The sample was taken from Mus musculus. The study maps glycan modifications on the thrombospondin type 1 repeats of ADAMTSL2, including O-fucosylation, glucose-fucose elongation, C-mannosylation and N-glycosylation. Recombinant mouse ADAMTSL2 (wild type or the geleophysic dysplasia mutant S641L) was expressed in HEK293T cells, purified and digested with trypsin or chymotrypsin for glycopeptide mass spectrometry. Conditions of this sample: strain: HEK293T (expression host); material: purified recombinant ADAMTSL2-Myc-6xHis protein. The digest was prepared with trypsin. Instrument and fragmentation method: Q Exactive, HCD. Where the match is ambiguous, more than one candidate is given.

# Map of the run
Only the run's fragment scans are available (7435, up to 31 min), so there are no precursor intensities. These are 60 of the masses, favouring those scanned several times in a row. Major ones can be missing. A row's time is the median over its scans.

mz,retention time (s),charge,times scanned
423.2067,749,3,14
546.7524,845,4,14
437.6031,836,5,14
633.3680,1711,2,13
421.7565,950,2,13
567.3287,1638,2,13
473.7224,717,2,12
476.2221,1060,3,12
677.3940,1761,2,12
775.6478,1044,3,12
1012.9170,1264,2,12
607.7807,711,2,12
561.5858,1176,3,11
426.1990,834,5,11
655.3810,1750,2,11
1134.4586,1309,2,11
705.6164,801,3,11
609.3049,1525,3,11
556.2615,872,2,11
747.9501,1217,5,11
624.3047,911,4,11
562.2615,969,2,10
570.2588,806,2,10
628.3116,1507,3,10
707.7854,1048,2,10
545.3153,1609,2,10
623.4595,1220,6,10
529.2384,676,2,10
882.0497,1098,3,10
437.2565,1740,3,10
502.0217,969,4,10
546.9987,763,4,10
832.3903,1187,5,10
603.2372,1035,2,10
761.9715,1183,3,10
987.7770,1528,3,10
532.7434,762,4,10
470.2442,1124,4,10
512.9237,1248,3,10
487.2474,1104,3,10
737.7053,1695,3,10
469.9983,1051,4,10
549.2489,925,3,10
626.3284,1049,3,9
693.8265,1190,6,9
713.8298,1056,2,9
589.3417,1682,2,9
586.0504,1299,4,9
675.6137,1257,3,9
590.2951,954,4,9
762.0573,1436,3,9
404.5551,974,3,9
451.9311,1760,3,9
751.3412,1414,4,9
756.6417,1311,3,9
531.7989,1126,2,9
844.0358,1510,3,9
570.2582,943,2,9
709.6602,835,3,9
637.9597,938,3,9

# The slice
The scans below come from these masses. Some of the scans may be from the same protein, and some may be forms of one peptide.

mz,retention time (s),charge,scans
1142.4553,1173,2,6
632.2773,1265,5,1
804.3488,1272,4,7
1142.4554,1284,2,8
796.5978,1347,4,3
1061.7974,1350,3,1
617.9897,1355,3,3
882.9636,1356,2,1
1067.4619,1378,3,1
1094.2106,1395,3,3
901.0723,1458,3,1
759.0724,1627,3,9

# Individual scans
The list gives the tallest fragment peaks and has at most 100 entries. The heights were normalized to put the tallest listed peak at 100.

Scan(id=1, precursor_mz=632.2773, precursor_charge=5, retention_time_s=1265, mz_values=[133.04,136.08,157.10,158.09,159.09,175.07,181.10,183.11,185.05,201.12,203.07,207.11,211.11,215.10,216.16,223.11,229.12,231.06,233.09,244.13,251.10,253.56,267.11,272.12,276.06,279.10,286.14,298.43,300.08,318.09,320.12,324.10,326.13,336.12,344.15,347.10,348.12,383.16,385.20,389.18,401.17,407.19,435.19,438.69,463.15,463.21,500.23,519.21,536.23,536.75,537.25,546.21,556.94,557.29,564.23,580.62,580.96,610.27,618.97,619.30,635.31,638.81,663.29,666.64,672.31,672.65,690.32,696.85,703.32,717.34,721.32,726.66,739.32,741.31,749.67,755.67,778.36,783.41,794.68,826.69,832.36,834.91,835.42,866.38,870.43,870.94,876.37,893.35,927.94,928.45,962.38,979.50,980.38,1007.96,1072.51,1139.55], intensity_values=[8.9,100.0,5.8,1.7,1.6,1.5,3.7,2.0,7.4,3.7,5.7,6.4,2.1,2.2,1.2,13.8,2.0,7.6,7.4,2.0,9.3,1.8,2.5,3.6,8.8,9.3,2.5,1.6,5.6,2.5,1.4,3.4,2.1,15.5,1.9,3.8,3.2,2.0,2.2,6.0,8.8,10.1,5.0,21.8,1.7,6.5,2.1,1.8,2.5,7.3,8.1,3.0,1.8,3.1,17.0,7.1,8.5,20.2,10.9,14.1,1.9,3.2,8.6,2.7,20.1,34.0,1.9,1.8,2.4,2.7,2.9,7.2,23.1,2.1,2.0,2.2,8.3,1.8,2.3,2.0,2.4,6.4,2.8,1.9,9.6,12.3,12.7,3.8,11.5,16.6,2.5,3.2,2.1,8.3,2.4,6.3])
Identified fragments: 463.21 [y4] | 610.27 [y5] | 739.32 [y6] | 876.37 [y7] | 438.69 [y7^2] | 536.75 [y9^2] | 778.36 [y13^2] | 834.91 [y14^2] | 556.94 [y14^3] | 870.43 [y15^2] | 580.62 [y15^3] | 927.94 [y16^2] | 618.97 [y16^3] | 1007.96 [y17^2] | 672.31 [y17^3] | 726.66 [y18^3] | 755.67 [y19^3] | 832.36 [y21^3] | 279.10 [b2] | 336.12 [b3] | 564.23 [b5] | 663.29 [b6] | 893.35 [b8] | 980.38 [b9] | 158.09 [y1-NH3] | 546.21 [b5-H2O] | 251.10 [a2] | 536.23 [a5] | 157.10 [GV internal] | 175.07 [DS-CO internal] | 185.05 [DS-H2O internal] | 201.12 [VE-CO internal] | 203.07 [DS internal] | 211.11 [VE-H2O internal] | 215.10 [VD internal] | 229.12 [VE internal] | 231.06 [DD internal] | 267.11 [HE internal] | 272.12 [DGV internal] | 276.06 [C[Carbamidomethyl]D internal] | 286.14 [GVE internal] | 300.08 [DDS-H2O internal] | 318.09 [DDS internal] | 324.10 [YC[Carbamidomethyl] internal] | 347.10 [C[Carbamidomethyl]DA internal] | 385.20 [GVEV internal] | 401.17 [DGVE internal] | 133.04 [imm(C(cam))] | 136.08 [imm(Y)] | 537.25 [y9^2 M+1] | 580.96 [y15^3 M+1] | 619.30 [y16^3 M+1] | 672.65 [y17^3 M+1] | 870.94 [y15^2 M+1] | 928.45 [y16^2 M+1]
Candidate peptides:
#1 YDGVEVDDSYC[Carbamidomethyl]DALTRPEPVHEFC[Carbamidomethyl]AGR (high, 99%)

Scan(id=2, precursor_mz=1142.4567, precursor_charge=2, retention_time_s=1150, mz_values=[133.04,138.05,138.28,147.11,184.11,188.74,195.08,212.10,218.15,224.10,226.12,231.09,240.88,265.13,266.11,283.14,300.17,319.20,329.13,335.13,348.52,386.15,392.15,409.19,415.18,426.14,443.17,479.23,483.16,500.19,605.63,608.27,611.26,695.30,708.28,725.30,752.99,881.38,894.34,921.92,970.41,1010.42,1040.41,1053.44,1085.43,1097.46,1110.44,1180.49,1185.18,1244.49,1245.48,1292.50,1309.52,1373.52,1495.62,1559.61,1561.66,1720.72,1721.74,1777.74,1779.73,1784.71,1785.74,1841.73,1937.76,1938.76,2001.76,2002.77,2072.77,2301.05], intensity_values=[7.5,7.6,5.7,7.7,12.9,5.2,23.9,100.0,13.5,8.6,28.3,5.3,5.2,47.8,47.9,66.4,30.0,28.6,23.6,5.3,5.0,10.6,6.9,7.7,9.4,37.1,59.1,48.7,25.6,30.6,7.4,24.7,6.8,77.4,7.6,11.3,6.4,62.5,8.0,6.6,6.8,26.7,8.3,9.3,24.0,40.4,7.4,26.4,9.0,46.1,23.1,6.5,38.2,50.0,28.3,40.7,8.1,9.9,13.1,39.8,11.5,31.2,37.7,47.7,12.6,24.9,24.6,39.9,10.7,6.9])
Identified fragments: 147.11 [y1] | 218.15 [y2] | 319.20 [y3] | 479.23 [y4] | 608.27 [y5] | 695.30 [y6] | 881.38 [y7] | 1010.42 [y8] | 1097.46 [y9] | 1244.49 [y10] | 1373.52 [y11] | 1559.61 [y12] | 1784.71 [y14] | 1841.73 [y15] | 2001.76 [y16] | 2072.77 [y17] | 1085.43 [y18^2] | 212.10 [b2] | 283.14 [b3] | 443.17 [b4] | 500.19 [b5] | 725.30 [b7] | 1040.41 [b9] | 1180.49 [y10-CH4SO] | 1495.62 [y12-CH4SO] | 1720.72 [y14-CH4SO] | 1777.74 [y15-CH4SO] | 1053.44 [y18-CH4SO^2] | 195.08 [b2-NH3] | 265.13 [b3-H2O] | 266.11 [b3-NH3] | 426.14 [b4-NH3] | 483.16 [b5-NH3] | 708.28 [b7-NH3] | 894.34 [b8-NH3] | 2002.77 [b17-CH4SO] | 184.11 [a2] | 415.18 [a4] | 226.12 [PQ internal] | 329.13 [PAC[Carbamidomethyl] internal] | 386.15 [PAC[Carbamidomethyl]G internal] | 611.26 [PAC[Carbamidomethyl]GPQ internal] | 133.04 [imm(C(cam))] | 1721.74 [y14-CH4SO M+1]
Candidate peptides:
#1 NPAC[Carbamidomethyl]GPQWEM[Oxidation]SEWSEC[Carbamidomethyl]TAK (high, 99%)

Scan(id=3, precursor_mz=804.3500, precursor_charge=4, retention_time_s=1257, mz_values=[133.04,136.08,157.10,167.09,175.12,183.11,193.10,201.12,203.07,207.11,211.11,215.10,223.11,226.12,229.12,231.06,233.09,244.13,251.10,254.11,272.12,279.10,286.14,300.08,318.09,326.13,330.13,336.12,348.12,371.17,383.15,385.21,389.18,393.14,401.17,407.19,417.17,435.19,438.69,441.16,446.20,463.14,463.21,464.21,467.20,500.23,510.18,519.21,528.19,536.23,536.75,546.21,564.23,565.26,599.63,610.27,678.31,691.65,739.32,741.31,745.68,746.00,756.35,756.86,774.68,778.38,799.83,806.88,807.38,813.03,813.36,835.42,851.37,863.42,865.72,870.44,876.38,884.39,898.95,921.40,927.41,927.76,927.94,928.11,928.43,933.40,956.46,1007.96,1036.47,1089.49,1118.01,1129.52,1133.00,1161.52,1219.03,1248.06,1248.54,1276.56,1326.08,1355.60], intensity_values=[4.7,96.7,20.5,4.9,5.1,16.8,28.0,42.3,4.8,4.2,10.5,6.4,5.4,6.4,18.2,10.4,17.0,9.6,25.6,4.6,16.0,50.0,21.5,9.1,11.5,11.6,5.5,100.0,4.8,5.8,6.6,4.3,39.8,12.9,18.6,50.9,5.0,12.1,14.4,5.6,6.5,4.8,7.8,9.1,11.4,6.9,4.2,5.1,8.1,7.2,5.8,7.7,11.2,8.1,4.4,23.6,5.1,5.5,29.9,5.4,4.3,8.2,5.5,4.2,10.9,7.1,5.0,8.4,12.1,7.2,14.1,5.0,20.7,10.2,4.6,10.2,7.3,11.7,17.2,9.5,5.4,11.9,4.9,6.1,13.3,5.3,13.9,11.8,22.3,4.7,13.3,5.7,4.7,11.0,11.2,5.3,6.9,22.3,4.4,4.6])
Against scan 1, the neutral mass is about 57.02 Da heavier. Recurring here: scan 1's b2, b3, b5, y4, y5 and y6. Shifted by that mass, divided by the ion's charge: that scan's y7 to 933.40, y7^2 to 467.20, y9^2 to 565.26, y13^2 to 806.88, y14^2 to 863.42.
Identified fragments: 175.12 [y1] | 463.21 [y4] | 610.27 [y5] | 739.32 [y6] | 933.40 [y7] | 467.20 [y7^2] | 1129.52 [y9] | 565.26 [y9^2] | 1355.60 [y11] | 678.31 [y11^2] | 756.35 [y12^2] | 806.88 [y13^2] | 863.42 [y14^2] | 898.95 [y15^2] | 599.63 [y15^3] | 956.46 [y16^2] | 1036.47 [y17^2] | 1118.01 [y18^2] | 745.68 [y18^3] | 1161.52 [y19^2] | 774.68 [y19^3] | 1219.03 [y20^2] | 813.03 [y20^3] | 1276.56 [y21^2] | 851.37 [y21^3] | 1326.08 [y22^2] | 884.39 [y22^3] | 927.41 [y23^3] | 279.10 [b2] | 336.12 [b3] | 435.19 [b4] | 564.23 [b5] | 546.21 [b5-H2O] | 251.10 [a2] | 407.19 [a4] | 536.23 [a5] | 157.10 [GV internal] | 201.12 [VE-CO internal] | 203.07 [DS internal] | 211.11 [VE-H2O internal] | 215.10 [VD internal] | 229.12 [VE internal] | 231.06 [DD internal] | 272.12 [DGV internal] | 286.14 [GVE internal] | 300.08 [DDS-H2O internal] | 318.09 [DDS internal] | 330.13 [VDD internal] | 385.21 [GVEV internal] | 401.17 [DGVE internal] | 133.04 [imm(C(cam))] | 136.08 [imm(Y)] | 746.00 [y18^3 M+1] | 807.38 [y13^2 M+1] | 813.36 [y20^3 M+1]
Candidate peptides:
#1 YDGVEVDDSYC[Carbamidomethyl]DALTRPEPVH[Carbamidomethyl]EFC[Carbamidomethyl]AGR (medium, 75%)

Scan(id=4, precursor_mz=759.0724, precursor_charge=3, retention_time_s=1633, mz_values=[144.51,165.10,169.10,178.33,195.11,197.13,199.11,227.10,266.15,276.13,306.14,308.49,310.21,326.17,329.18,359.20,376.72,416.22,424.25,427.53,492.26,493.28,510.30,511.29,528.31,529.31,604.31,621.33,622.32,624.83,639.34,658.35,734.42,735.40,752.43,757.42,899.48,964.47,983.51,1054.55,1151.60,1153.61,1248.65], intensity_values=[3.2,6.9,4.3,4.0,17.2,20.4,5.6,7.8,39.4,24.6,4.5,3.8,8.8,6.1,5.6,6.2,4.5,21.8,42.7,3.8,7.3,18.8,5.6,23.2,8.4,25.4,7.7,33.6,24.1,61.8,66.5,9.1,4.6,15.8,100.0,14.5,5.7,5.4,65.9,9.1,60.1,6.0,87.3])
Identified fragments: 359.20 [y3] | 416.22 [y4] | 529.31 [y5] | 658.35 [y6] | 757.42 [y7] | 983.51 [y9] | 492.26 [y9^2] | 1054.55 [y10] | 1151.60 [y11] | 1248.65 [y12] | 624.83 [y12^2] | 197.13 [b2] | 310.21 [b3] | 424.25 [b4] | 511.29 [b5] | 639.34 [b6] | 752.43 [b7] | 899.48 [b8] | 493.28 [b5-H2O] | 621.33 [b6-H2O] | 622.32 [b6-NH3] | 734.42 [b7-H2O] | 735.40 [b7-NH3] | 169.10 [PA internal] | 195.11 [PP internal] | 199.11 [PE-CO internal] | 227.10 [PE internal] | 266.15 [PPA internal] | 276.13 [FQ internal] | 326.17 [PEV internal] | 329.18 [SQL internal]
Candidate peptides:
#1 [Delta:H(2)C(2)]-LGLNSQLFQPPAPEVELGPSR (fairly high, 90%)

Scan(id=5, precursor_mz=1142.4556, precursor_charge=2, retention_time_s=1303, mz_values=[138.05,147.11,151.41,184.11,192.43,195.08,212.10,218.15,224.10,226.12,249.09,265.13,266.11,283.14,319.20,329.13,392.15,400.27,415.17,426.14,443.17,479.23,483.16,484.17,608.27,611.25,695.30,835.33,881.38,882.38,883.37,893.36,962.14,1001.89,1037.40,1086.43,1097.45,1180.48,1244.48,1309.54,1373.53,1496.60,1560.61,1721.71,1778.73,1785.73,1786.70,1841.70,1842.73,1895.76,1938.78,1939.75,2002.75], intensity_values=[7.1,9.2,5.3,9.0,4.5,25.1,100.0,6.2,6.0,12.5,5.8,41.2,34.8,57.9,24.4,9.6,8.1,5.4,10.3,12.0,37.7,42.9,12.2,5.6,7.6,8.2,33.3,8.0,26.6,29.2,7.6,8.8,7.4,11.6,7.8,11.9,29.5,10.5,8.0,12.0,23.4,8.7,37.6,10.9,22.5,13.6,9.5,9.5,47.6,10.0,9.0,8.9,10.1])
Same precursor as scan 2, but 3 min later. Recurring here: scan 2's y3, y4, y5, y6, y7, y9, y10 and y11.
Identified fragments: 147.11 [y1] | 218.15 [y2] | 319.20 [y3] | 479.23 [y4] | 608.27 [y5] | 695.30 [y6] | 881.38 [y7] | 1097.45 [y9] | 1244.48 [y10] | 1373.53 [y11] | 212.10 [b2] | 283.14 [b3] | 443.17 [b4] | 835.33 [y13-H2O^2] | 195.08 [b2-NH3] | 265.13 [b3-H2O] | 266.11 [b3-NH3] | 426.14 [b4-NH3] | 483.16 [b5-NH3] | 893.36 [b8-H2O] | 2002.75 [b17-CH4SO] | 184.11 [a2] | 415.17 [a4] | 226.12 [PQ internal] | 329.13 [PAC[Carbamidomethyl] internal] | 611.25 [PAC[Carbamidomethyl]GPQ internal] | 882.38 [y7 M+1]
Candidate peptides:
#1 NPAC[Carbamidomethyl]GPQWEM[Oxidation]SEWSEC[Carbamidomethyl]TAK (high, 99%)

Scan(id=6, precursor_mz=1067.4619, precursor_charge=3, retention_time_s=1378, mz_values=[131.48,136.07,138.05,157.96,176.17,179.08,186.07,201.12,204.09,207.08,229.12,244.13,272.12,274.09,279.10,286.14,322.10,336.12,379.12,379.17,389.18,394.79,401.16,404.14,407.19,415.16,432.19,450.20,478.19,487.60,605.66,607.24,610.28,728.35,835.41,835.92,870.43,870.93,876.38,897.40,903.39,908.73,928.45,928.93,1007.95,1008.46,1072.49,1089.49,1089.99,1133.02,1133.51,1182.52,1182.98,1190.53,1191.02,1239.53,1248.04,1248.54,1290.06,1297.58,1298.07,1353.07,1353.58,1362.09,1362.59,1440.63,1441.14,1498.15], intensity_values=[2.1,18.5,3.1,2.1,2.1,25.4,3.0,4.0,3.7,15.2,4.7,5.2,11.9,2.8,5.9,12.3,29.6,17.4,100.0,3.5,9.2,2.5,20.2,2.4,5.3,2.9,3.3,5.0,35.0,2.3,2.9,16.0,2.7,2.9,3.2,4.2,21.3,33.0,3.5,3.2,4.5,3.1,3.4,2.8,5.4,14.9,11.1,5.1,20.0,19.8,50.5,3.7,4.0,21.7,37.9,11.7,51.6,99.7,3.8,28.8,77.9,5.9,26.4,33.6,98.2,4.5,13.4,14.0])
Compared with scan 1, the neutral mass is about 43.01 Da heavier. Shared peaks include scan 1's y5, y7, y15^2 and y17^2. Shifted by that mass: scan 1's b2 to 322.10, b3 to 379.12, b5 to 607.24.
Identified fragments: 610.28 [y5] | 876.38 [y7] | 1072.49 [y9] | 870.43 [y15^2] | 1007.95 [y17^2] | 1089.49 [y18^2] | 1133.02 [y19^2] | 1190.53 [y20^2] | 1248.04 [y21^2] | 1297.58 [y22^2] | 1362.09 [y23^2] | 207.08 [b1] | 322.10 [b2] | 379.12 [b3] | 478.19 [b4] | 607.24 [b5] | 1239.53 [y21-NH3^2] | 1353.07 [y23-H2O^2] | 1353.58 [y23-NH3^2] | 179.08 [a1] | 450.20 [a4] | 201.12 [VE-CO internal] | 229.12 [VE internal] | 272.12 [DGV internal] | 286.14 [GVE internal] | 401.16 [DGVE internal] | 136.07 [imm(Y)] | 870.93 [y15^2 M+1] | 1133.51 [y19^2 M+1] | 1191.02 [y20^2 M+1] | 1248.54 [y21^2 M+1] | 1298.07 [y22^2 M+1] | 1362.59 [y23^2 M+1]
Candidate peptides:
#1 [Carbamyl]-YDGVEVDDSYC[Carbamidomethyl]DALTRPEPVHEFC[Carbamidomethyl]AGR (fairly high, 90%)

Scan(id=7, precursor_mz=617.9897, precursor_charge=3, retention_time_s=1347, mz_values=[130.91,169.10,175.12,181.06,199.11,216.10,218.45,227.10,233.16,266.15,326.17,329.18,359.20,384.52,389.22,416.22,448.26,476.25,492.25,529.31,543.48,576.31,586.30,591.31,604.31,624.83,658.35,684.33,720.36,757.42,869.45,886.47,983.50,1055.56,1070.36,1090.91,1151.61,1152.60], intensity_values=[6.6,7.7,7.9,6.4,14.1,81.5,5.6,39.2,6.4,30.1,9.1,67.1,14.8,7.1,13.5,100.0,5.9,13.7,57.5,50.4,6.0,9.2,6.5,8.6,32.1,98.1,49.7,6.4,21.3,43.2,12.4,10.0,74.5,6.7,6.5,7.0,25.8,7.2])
Against scan 4, this peptide measures about 423.25 Da lighter. Recurring here: that scan's y3, y4, y5, y6, y7, y9, y11 and y12^2. Shifted by that mass: that scan's b6 to 216.10 (b2 here), b7 to 329.18 (b3 here).
Identified fragments: 175.12 [y1] | 359.20 [y3] | 416.22 [y4] | 529.31 [y5] | 658.35 [y6] | 757.42 [y7] | 886.47 [y8] | 983.50 [y9] | 1151.61 [y11] | 576.31 [y11^2] | 624.83 [y12^2] | 216.10 [b2] | 329.18 [b3] | 476.25 [b4] | 604.31 [b5] | 869.45 [b8] | 586.30 [b5-H2O] | 684.33 [b6-NH3] | 169.10 [PA internal] | 199.11 [PE-CO internal] | 227.10 [PE internal] | 266.15 [PPA internal] | 326.17 [PEV internal] | 389.22 [QLF internal] | 492.25 [PPAPE internal] | 591.31 [PPAPEV internal]
Candidate peptides:
#1 SQLFQPPAPEVELGPSR (high, 99%)

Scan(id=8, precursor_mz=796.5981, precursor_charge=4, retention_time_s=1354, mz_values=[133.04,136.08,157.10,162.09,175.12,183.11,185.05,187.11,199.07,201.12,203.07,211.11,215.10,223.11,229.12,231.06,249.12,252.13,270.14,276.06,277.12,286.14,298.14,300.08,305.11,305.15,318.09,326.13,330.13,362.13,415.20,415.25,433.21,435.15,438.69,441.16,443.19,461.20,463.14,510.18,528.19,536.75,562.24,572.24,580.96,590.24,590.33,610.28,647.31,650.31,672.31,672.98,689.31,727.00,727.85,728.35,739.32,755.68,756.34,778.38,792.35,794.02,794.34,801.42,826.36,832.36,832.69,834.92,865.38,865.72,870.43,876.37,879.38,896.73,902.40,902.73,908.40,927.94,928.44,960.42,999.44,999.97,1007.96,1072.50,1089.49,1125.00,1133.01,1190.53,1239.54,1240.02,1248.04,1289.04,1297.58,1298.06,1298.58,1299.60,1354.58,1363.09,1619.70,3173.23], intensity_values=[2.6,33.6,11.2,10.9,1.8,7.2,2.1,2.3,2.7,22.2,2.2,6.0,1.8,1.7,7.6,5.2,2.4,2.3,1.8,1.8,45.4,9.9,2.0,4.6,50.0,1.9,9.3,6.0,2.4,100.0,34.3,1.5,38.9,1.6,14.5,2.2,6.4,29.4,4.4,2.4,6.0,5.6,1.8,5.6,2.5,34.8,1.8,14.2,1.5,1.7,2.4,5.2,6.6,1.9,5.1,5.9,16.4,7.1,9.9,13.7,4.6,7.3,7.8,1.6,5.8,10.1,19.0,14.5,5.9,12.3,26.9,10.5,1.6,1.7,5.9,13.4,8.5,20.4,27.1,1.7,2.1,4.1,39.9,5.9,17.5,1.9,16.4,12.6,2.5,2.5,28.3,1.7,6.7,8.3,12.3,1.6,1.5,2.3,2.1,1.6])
Compared with scan 1, this peptide measures about 26.01 Da heavier. The peaks in common include scan 1's y13^2, y14^2, y15^2, y16^2, y17^2, y17^3, y19^3 and y21^3. Shifted by that mass: that scan's b2 to 305.11, b3 to 362.13, b5 to 590.24, b6 to 689.31.
Identified fragments: 175.12 [y1] | 610.28 [y5] | 739.32 [y6] | 876.37 [y7] | 438.69 [y7^2] | 1072.50 [y9] | 536.75 [y9^2] | 1298.58 [y11] | 727.85 [y12^2] | 778.38 [y13^2] | 834.92 [y14^2] | 870.43 [y15^2] | 927.94 [y16^2] | 1007.96 [y17^2] | 672.31 [y17^3] | 1089.49 [y18^2] | 1133.01 [y19^2] | 755.68 [y19^3] | 1190.53 [y20^2] | 794.02 [y20^3] | 1248.04 [y21^2] | 832.36 [y21^3] | 1297.58 [y22^2] | 865.38 [y22^3] | 908.40 [y23^3] | 960.42 [y25^3] | 305.11 [b2] | 362.13 [b3] | 461.20 [b4] | 590.24 [b5] | 689.31 [b6] | 999.44 [y17-NH3^2] | 1289.04 [y22-NH3^2] | 443.19 [b4-H2O] | 572.24 [b5-H2O] | 162.09 [a1] | 277.12 [a2] | 433.21 [a4] | 792.35 [prec-NH3^4] | 157.10 [GV internal] | 185.05 [DS-H2O internal] | 187.11 [VD-CO internal] | 201.12 [VE-CO internal] | 203.07 [DS internal] | 211.11 [VE-H2O internal] | 215.10 [VD internal] | 229.12 [VE internal] | 231.06 [DD internal] | 276.06 [C[Carbamidomethyl]D internal] | 286.14 [GVE internal] | 300.08 [DDS-H2O internal] | 318.09 [DDS internal] | 330.13 [VDD internal] | 133.04 [imm(C(cam))] | 136.08 [imm(Y)] | 728.35 [y12^2 M+1] | 832.69 [y21^3 M+1] | 865.72 [y22^3 M+1] | 928.44 [y16^2 M+1]
Candidate peptides:
#1 [Delta:H(2)C(2)]-YDGVEVDDSYC[Carbamidomethyl]DALTRPEPVHEFC[Carbamidomethyl]AGR (fairly high, 90%)

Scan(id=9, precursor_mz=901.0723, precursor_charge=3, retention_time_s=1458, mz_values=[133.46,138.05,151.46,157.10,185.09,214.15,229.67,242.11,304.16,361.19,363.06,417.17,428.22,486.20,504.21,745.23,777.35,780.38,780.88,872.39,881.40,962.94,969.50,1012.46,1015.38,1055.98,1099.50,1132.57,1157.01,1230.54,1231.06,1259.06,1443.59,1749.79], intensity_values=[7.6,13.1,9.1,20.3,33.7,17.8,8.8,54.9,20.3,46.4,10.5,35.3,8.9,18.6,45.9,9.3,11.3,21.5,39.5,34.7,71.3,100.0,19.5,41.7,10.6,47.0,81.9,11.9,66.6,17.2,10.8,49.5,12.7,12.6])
Identified fragments: 304.16 [y2] | 780.38 [y13^2] | 881.40 [y15^2] | 962.94 [y16^2] | 1012.46 [y17^2] | 1055.98 [y18^2] | 1099.50 [y19^2] | 1157.01 [y20^2] | 1230.54 [y21^2] | 1259.06 [y22^2] | 185.09 [b2] | 242.11 [b3] | 504.21 [b5] | 777.35 [b8] | 872.39 [y15-H2O^2] | 486.20 [b5-H2O] | 157.10 [a2] | 417.17 [PGFD internal] | 780.88 [y13^2 M+1]
Candidate peptides:
#1 SPGFDSSVYSDLC[Carbamidomethyl]EATEAVRPEER (fairly high, 90%)

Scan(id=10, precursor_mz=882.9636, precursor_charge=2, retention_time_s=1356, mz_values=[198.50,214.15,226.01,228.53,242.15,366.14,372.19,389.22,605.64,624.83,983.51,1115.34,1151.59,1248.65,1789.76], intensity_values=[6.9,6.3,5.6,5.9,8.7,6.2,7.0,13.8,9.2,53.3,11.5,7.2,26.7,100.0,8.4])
Relative to scan 7, the neutral mass is about 87.03 Da lighter. Recurring here: that scan's y9, y11 and y12^2. Shifted by that mass: scan 7's b3 to 242.15 (b2 here), b4 to 389.22 (b3 here).
Identified fragments: 983.51 [y9] | 1151.59 [y11] | 1248.65 [y12] | 624.83 [y12^2] | 242.15 [b2] | 389.22 [b3] | 372.19 [b3-NH3] | 214.15 [a2]
Candidate peptides:
#1 QLFQPPAPEVELGPSR (fairly high, 90%)

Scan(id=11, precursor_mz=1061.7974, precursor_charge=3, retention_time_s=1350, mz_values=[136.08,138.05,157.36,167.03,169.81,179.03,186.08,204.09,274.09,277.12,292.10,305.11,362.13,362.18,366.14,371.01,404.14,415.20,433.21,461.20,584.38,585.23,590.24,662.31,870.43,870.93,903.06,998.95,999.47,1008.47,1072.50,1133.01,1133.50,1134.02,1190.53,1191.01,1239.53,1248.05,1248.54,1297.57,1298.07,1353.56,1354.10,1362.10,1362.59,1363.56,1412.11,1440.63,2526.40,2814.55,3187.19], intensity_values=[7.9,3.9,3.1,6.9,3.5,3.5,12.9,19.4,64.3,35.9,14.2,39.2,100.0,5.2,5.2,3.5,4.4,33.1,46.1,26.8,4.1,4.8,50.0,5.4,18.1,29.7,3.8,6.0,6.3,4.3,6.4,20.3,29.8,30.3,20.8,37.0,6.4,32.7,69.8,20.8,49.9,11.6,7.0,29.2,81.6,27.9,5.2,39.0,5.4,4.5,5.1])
Identified fragments: 1072.50 [y9] | 870.43 [y15^2] | 1133.01 [y19^2] | 1190.53 [y20^2] | 1248.05 [y21^2] | 1297.57 [y22^2] | 1362.10 [y23^2] | 305.11 [b2] | 362.13 [b3] | 461.20 [b4] | 590.24 [b5] | 998.95 [y17-H2O^2] | 1239.53 [y21-NH3^2] | 1353.56 [y23-NH3^2] | 277.12 [a2] | 433.21 [a4] | 136.08 [imm(Y)] | 870.93 [y15^2 M+1] | 1298.07 [y22^2 M+1]
Candidate peptides:
#1 [Delta:H(2)C(2)]-YDGVEVDDSYC[Carbamidomethyl]DALTRPEPVHEFC[Carbamidomethyl]AGR (low, 40%)

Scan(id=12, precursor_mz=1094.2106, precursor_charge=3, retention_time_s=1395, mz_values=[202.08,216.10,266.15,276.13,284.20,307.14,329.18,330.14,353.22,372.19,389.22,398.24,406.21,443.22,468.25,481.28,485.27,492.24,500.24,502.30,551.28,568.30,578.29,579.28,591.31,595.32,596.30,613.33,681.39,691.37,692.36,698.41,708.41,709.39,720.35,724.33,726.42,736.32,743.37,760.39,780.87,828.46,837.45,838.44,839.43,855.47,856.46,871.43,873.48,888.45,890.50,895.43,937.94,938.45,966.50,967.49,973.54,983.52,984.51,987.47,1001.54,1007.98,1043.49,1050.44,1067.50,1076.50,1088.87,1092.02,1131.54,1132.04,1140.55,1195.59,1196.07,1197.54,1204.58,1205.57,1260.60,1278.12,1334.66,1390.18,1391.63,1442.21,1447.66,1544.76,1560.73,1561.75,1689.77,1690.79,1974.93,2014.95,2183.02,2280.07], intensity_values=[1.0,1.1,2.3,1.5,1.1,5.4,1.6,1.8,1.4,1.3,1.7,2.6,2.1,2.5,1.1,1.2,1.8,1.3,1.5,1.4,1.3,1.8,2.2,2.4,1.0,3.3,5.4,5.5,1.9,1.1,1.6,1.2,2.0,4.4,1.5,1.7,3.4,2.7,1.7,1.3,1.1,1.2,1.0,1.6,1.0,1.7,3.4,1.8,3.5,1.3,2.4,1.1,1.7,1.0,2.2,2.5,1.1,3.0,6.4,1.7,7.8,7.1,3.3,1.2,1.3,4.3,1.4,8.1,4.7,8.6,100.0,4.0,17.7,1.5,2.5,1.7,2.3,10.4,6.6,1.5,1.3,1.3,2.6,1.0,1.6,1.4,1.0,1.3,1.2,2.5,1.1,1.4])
Identified fragments: 307.14 [y2] | 406.21 [y3] | 736.32 [y6] | 1050.44 [y9] | 1447.66 [y13] | 724.33 [y13^2] | 1560.73 [y14] | 780.87 [y14^2] | 1689.77 [y15] | 2014.95 [y18] | 1007.98 [y18^2] | 1043.49 [y19^2] | 2183.02 [y20] | 1092.02 [y20^2] | 2280.07 [y21] | 1140.55 [y21^2] | 1204.58 [y22^2] | 1278.12 [y23^2] | 1334.66 [y24^2] | 1442.21 [y26^2] | 284.20 [b3] | 398.24 [b4] | 485.27 [b5] | 613.33 [b6] | 726.42 [b7] | 873.48 [b8] | 1001.54 [b9] | 1131.54 [y21-H2O^2] | 1132.04 [y21-NH3^2] | 1195.59 [y22-H2O^2] | 1196.07 [y22-NH3^2] | 1390.18 [y25-NH3^2] | 468.25 [b5-NH3] | 595.32 [b6-H2O] | 596.30 [b6-NH3] | 708.41 [b7-H2O] | 709.39 [b7-NH3] | 855.47 [b8-H2O] | 856.46 [b8-NH3] | 983.52 [b9-H2O] | 984.51 [b9-NH3] | 698.41 [a7] | 973.54 [a9] | 202.08 [NS internal] | 216.10 [SQ internal] | 266.15 [PPA internal] | 276.13 [FQ internal] | 329.18 [SQL internal] | 330.14 [NSQ internal] | 372.19 [GLNS internal] | 389.22 [QLF internal] | 443.22 [LNSQ internal] | 492.24 [PPAPE internal] | 591.31 [PPAPEV internal] | 1690.79 [y15 M+1]
Candidate peptides:
#1 LGLNSQLFQPPAPEVELGPSRGQESNEVC[Carbamidomethyl]K (high, 99%)

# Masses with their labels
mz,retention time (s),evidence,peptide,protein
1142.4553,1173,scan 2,NPAC[Carbamidomethyl]GPQWEM[Oxidation]SEWSEC[Carbamidomethyl]TAK,Adamtsl2
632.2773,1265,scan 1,YDGVEVDDSYC[Carbamidomethyl]DALTRPEPVHEFC[Carbamidomethyl]AGR,Adamtsl2
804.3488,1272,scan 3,YDGVEVDDSYC[Carbamidomethyl]DALTRPEPVH[Carbamidomethyl]EFC[Carbamidomethyl]AGR (uncertain),"Adamtsl2, if the peptide is right"
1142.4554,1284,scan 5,NPAC[Carbamidomethyl]GPQWEM[Oxidation]SEWSEC[Carbamidomethyl]TAK,Adamtsl2
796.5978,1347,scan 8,[Delta:H(2)C(2)]-YDGVEVDDSYC[Carbamidomethyl]DALTRPEPVHEFC[Carbamidomethyl]AGR,Adamtsl2
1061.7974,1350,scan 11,[Delta:H(2)C(2)]-YDGVEVDDSYC[Carbamidomethyl]DALTRPEPVHEFC[Carbamidomethyl]AGR (only a guess),"Adamtsl2, if the peptide is right"
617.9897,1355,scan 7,SQLFQPPAPEVELGPSR,Adamtsl2
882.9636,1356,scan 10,QLFQPPAPEVELGPSR,Adamtsl2
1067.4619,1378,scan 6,[Carbamyl]-YDGVEVDDSYC[Carbamidomethyl]DALTRPEPVHEFC[Carbamidomethyl]AGR,Adamtsl2
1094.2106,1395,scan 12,LGLNSQLFQPPAPEVELGPSRGQESNEVC[Carbamidomethyl]K,Adamtsl2
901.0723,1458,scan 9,SPGFDSSVYSDLC[Carbamidomethyl]EATEAVRPEER,Adamtsl2
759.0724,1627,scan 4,[Delta:H(2)C(2)]-LGLNSQLFQPPAPEVELGPSR,Adamtsl2

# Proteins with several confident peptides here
- Scans 1, 2, 4, 5, 6, 7, 8, 9, 10 and 12: 7 peptides of ADAMTS-like protein 2 (Adamtsl2, Q7TSK7). These scans cover residues 386-415, 600-626, 660-683 and 688-706 of its 957 residues. Scans 3 and 11 may belong here too.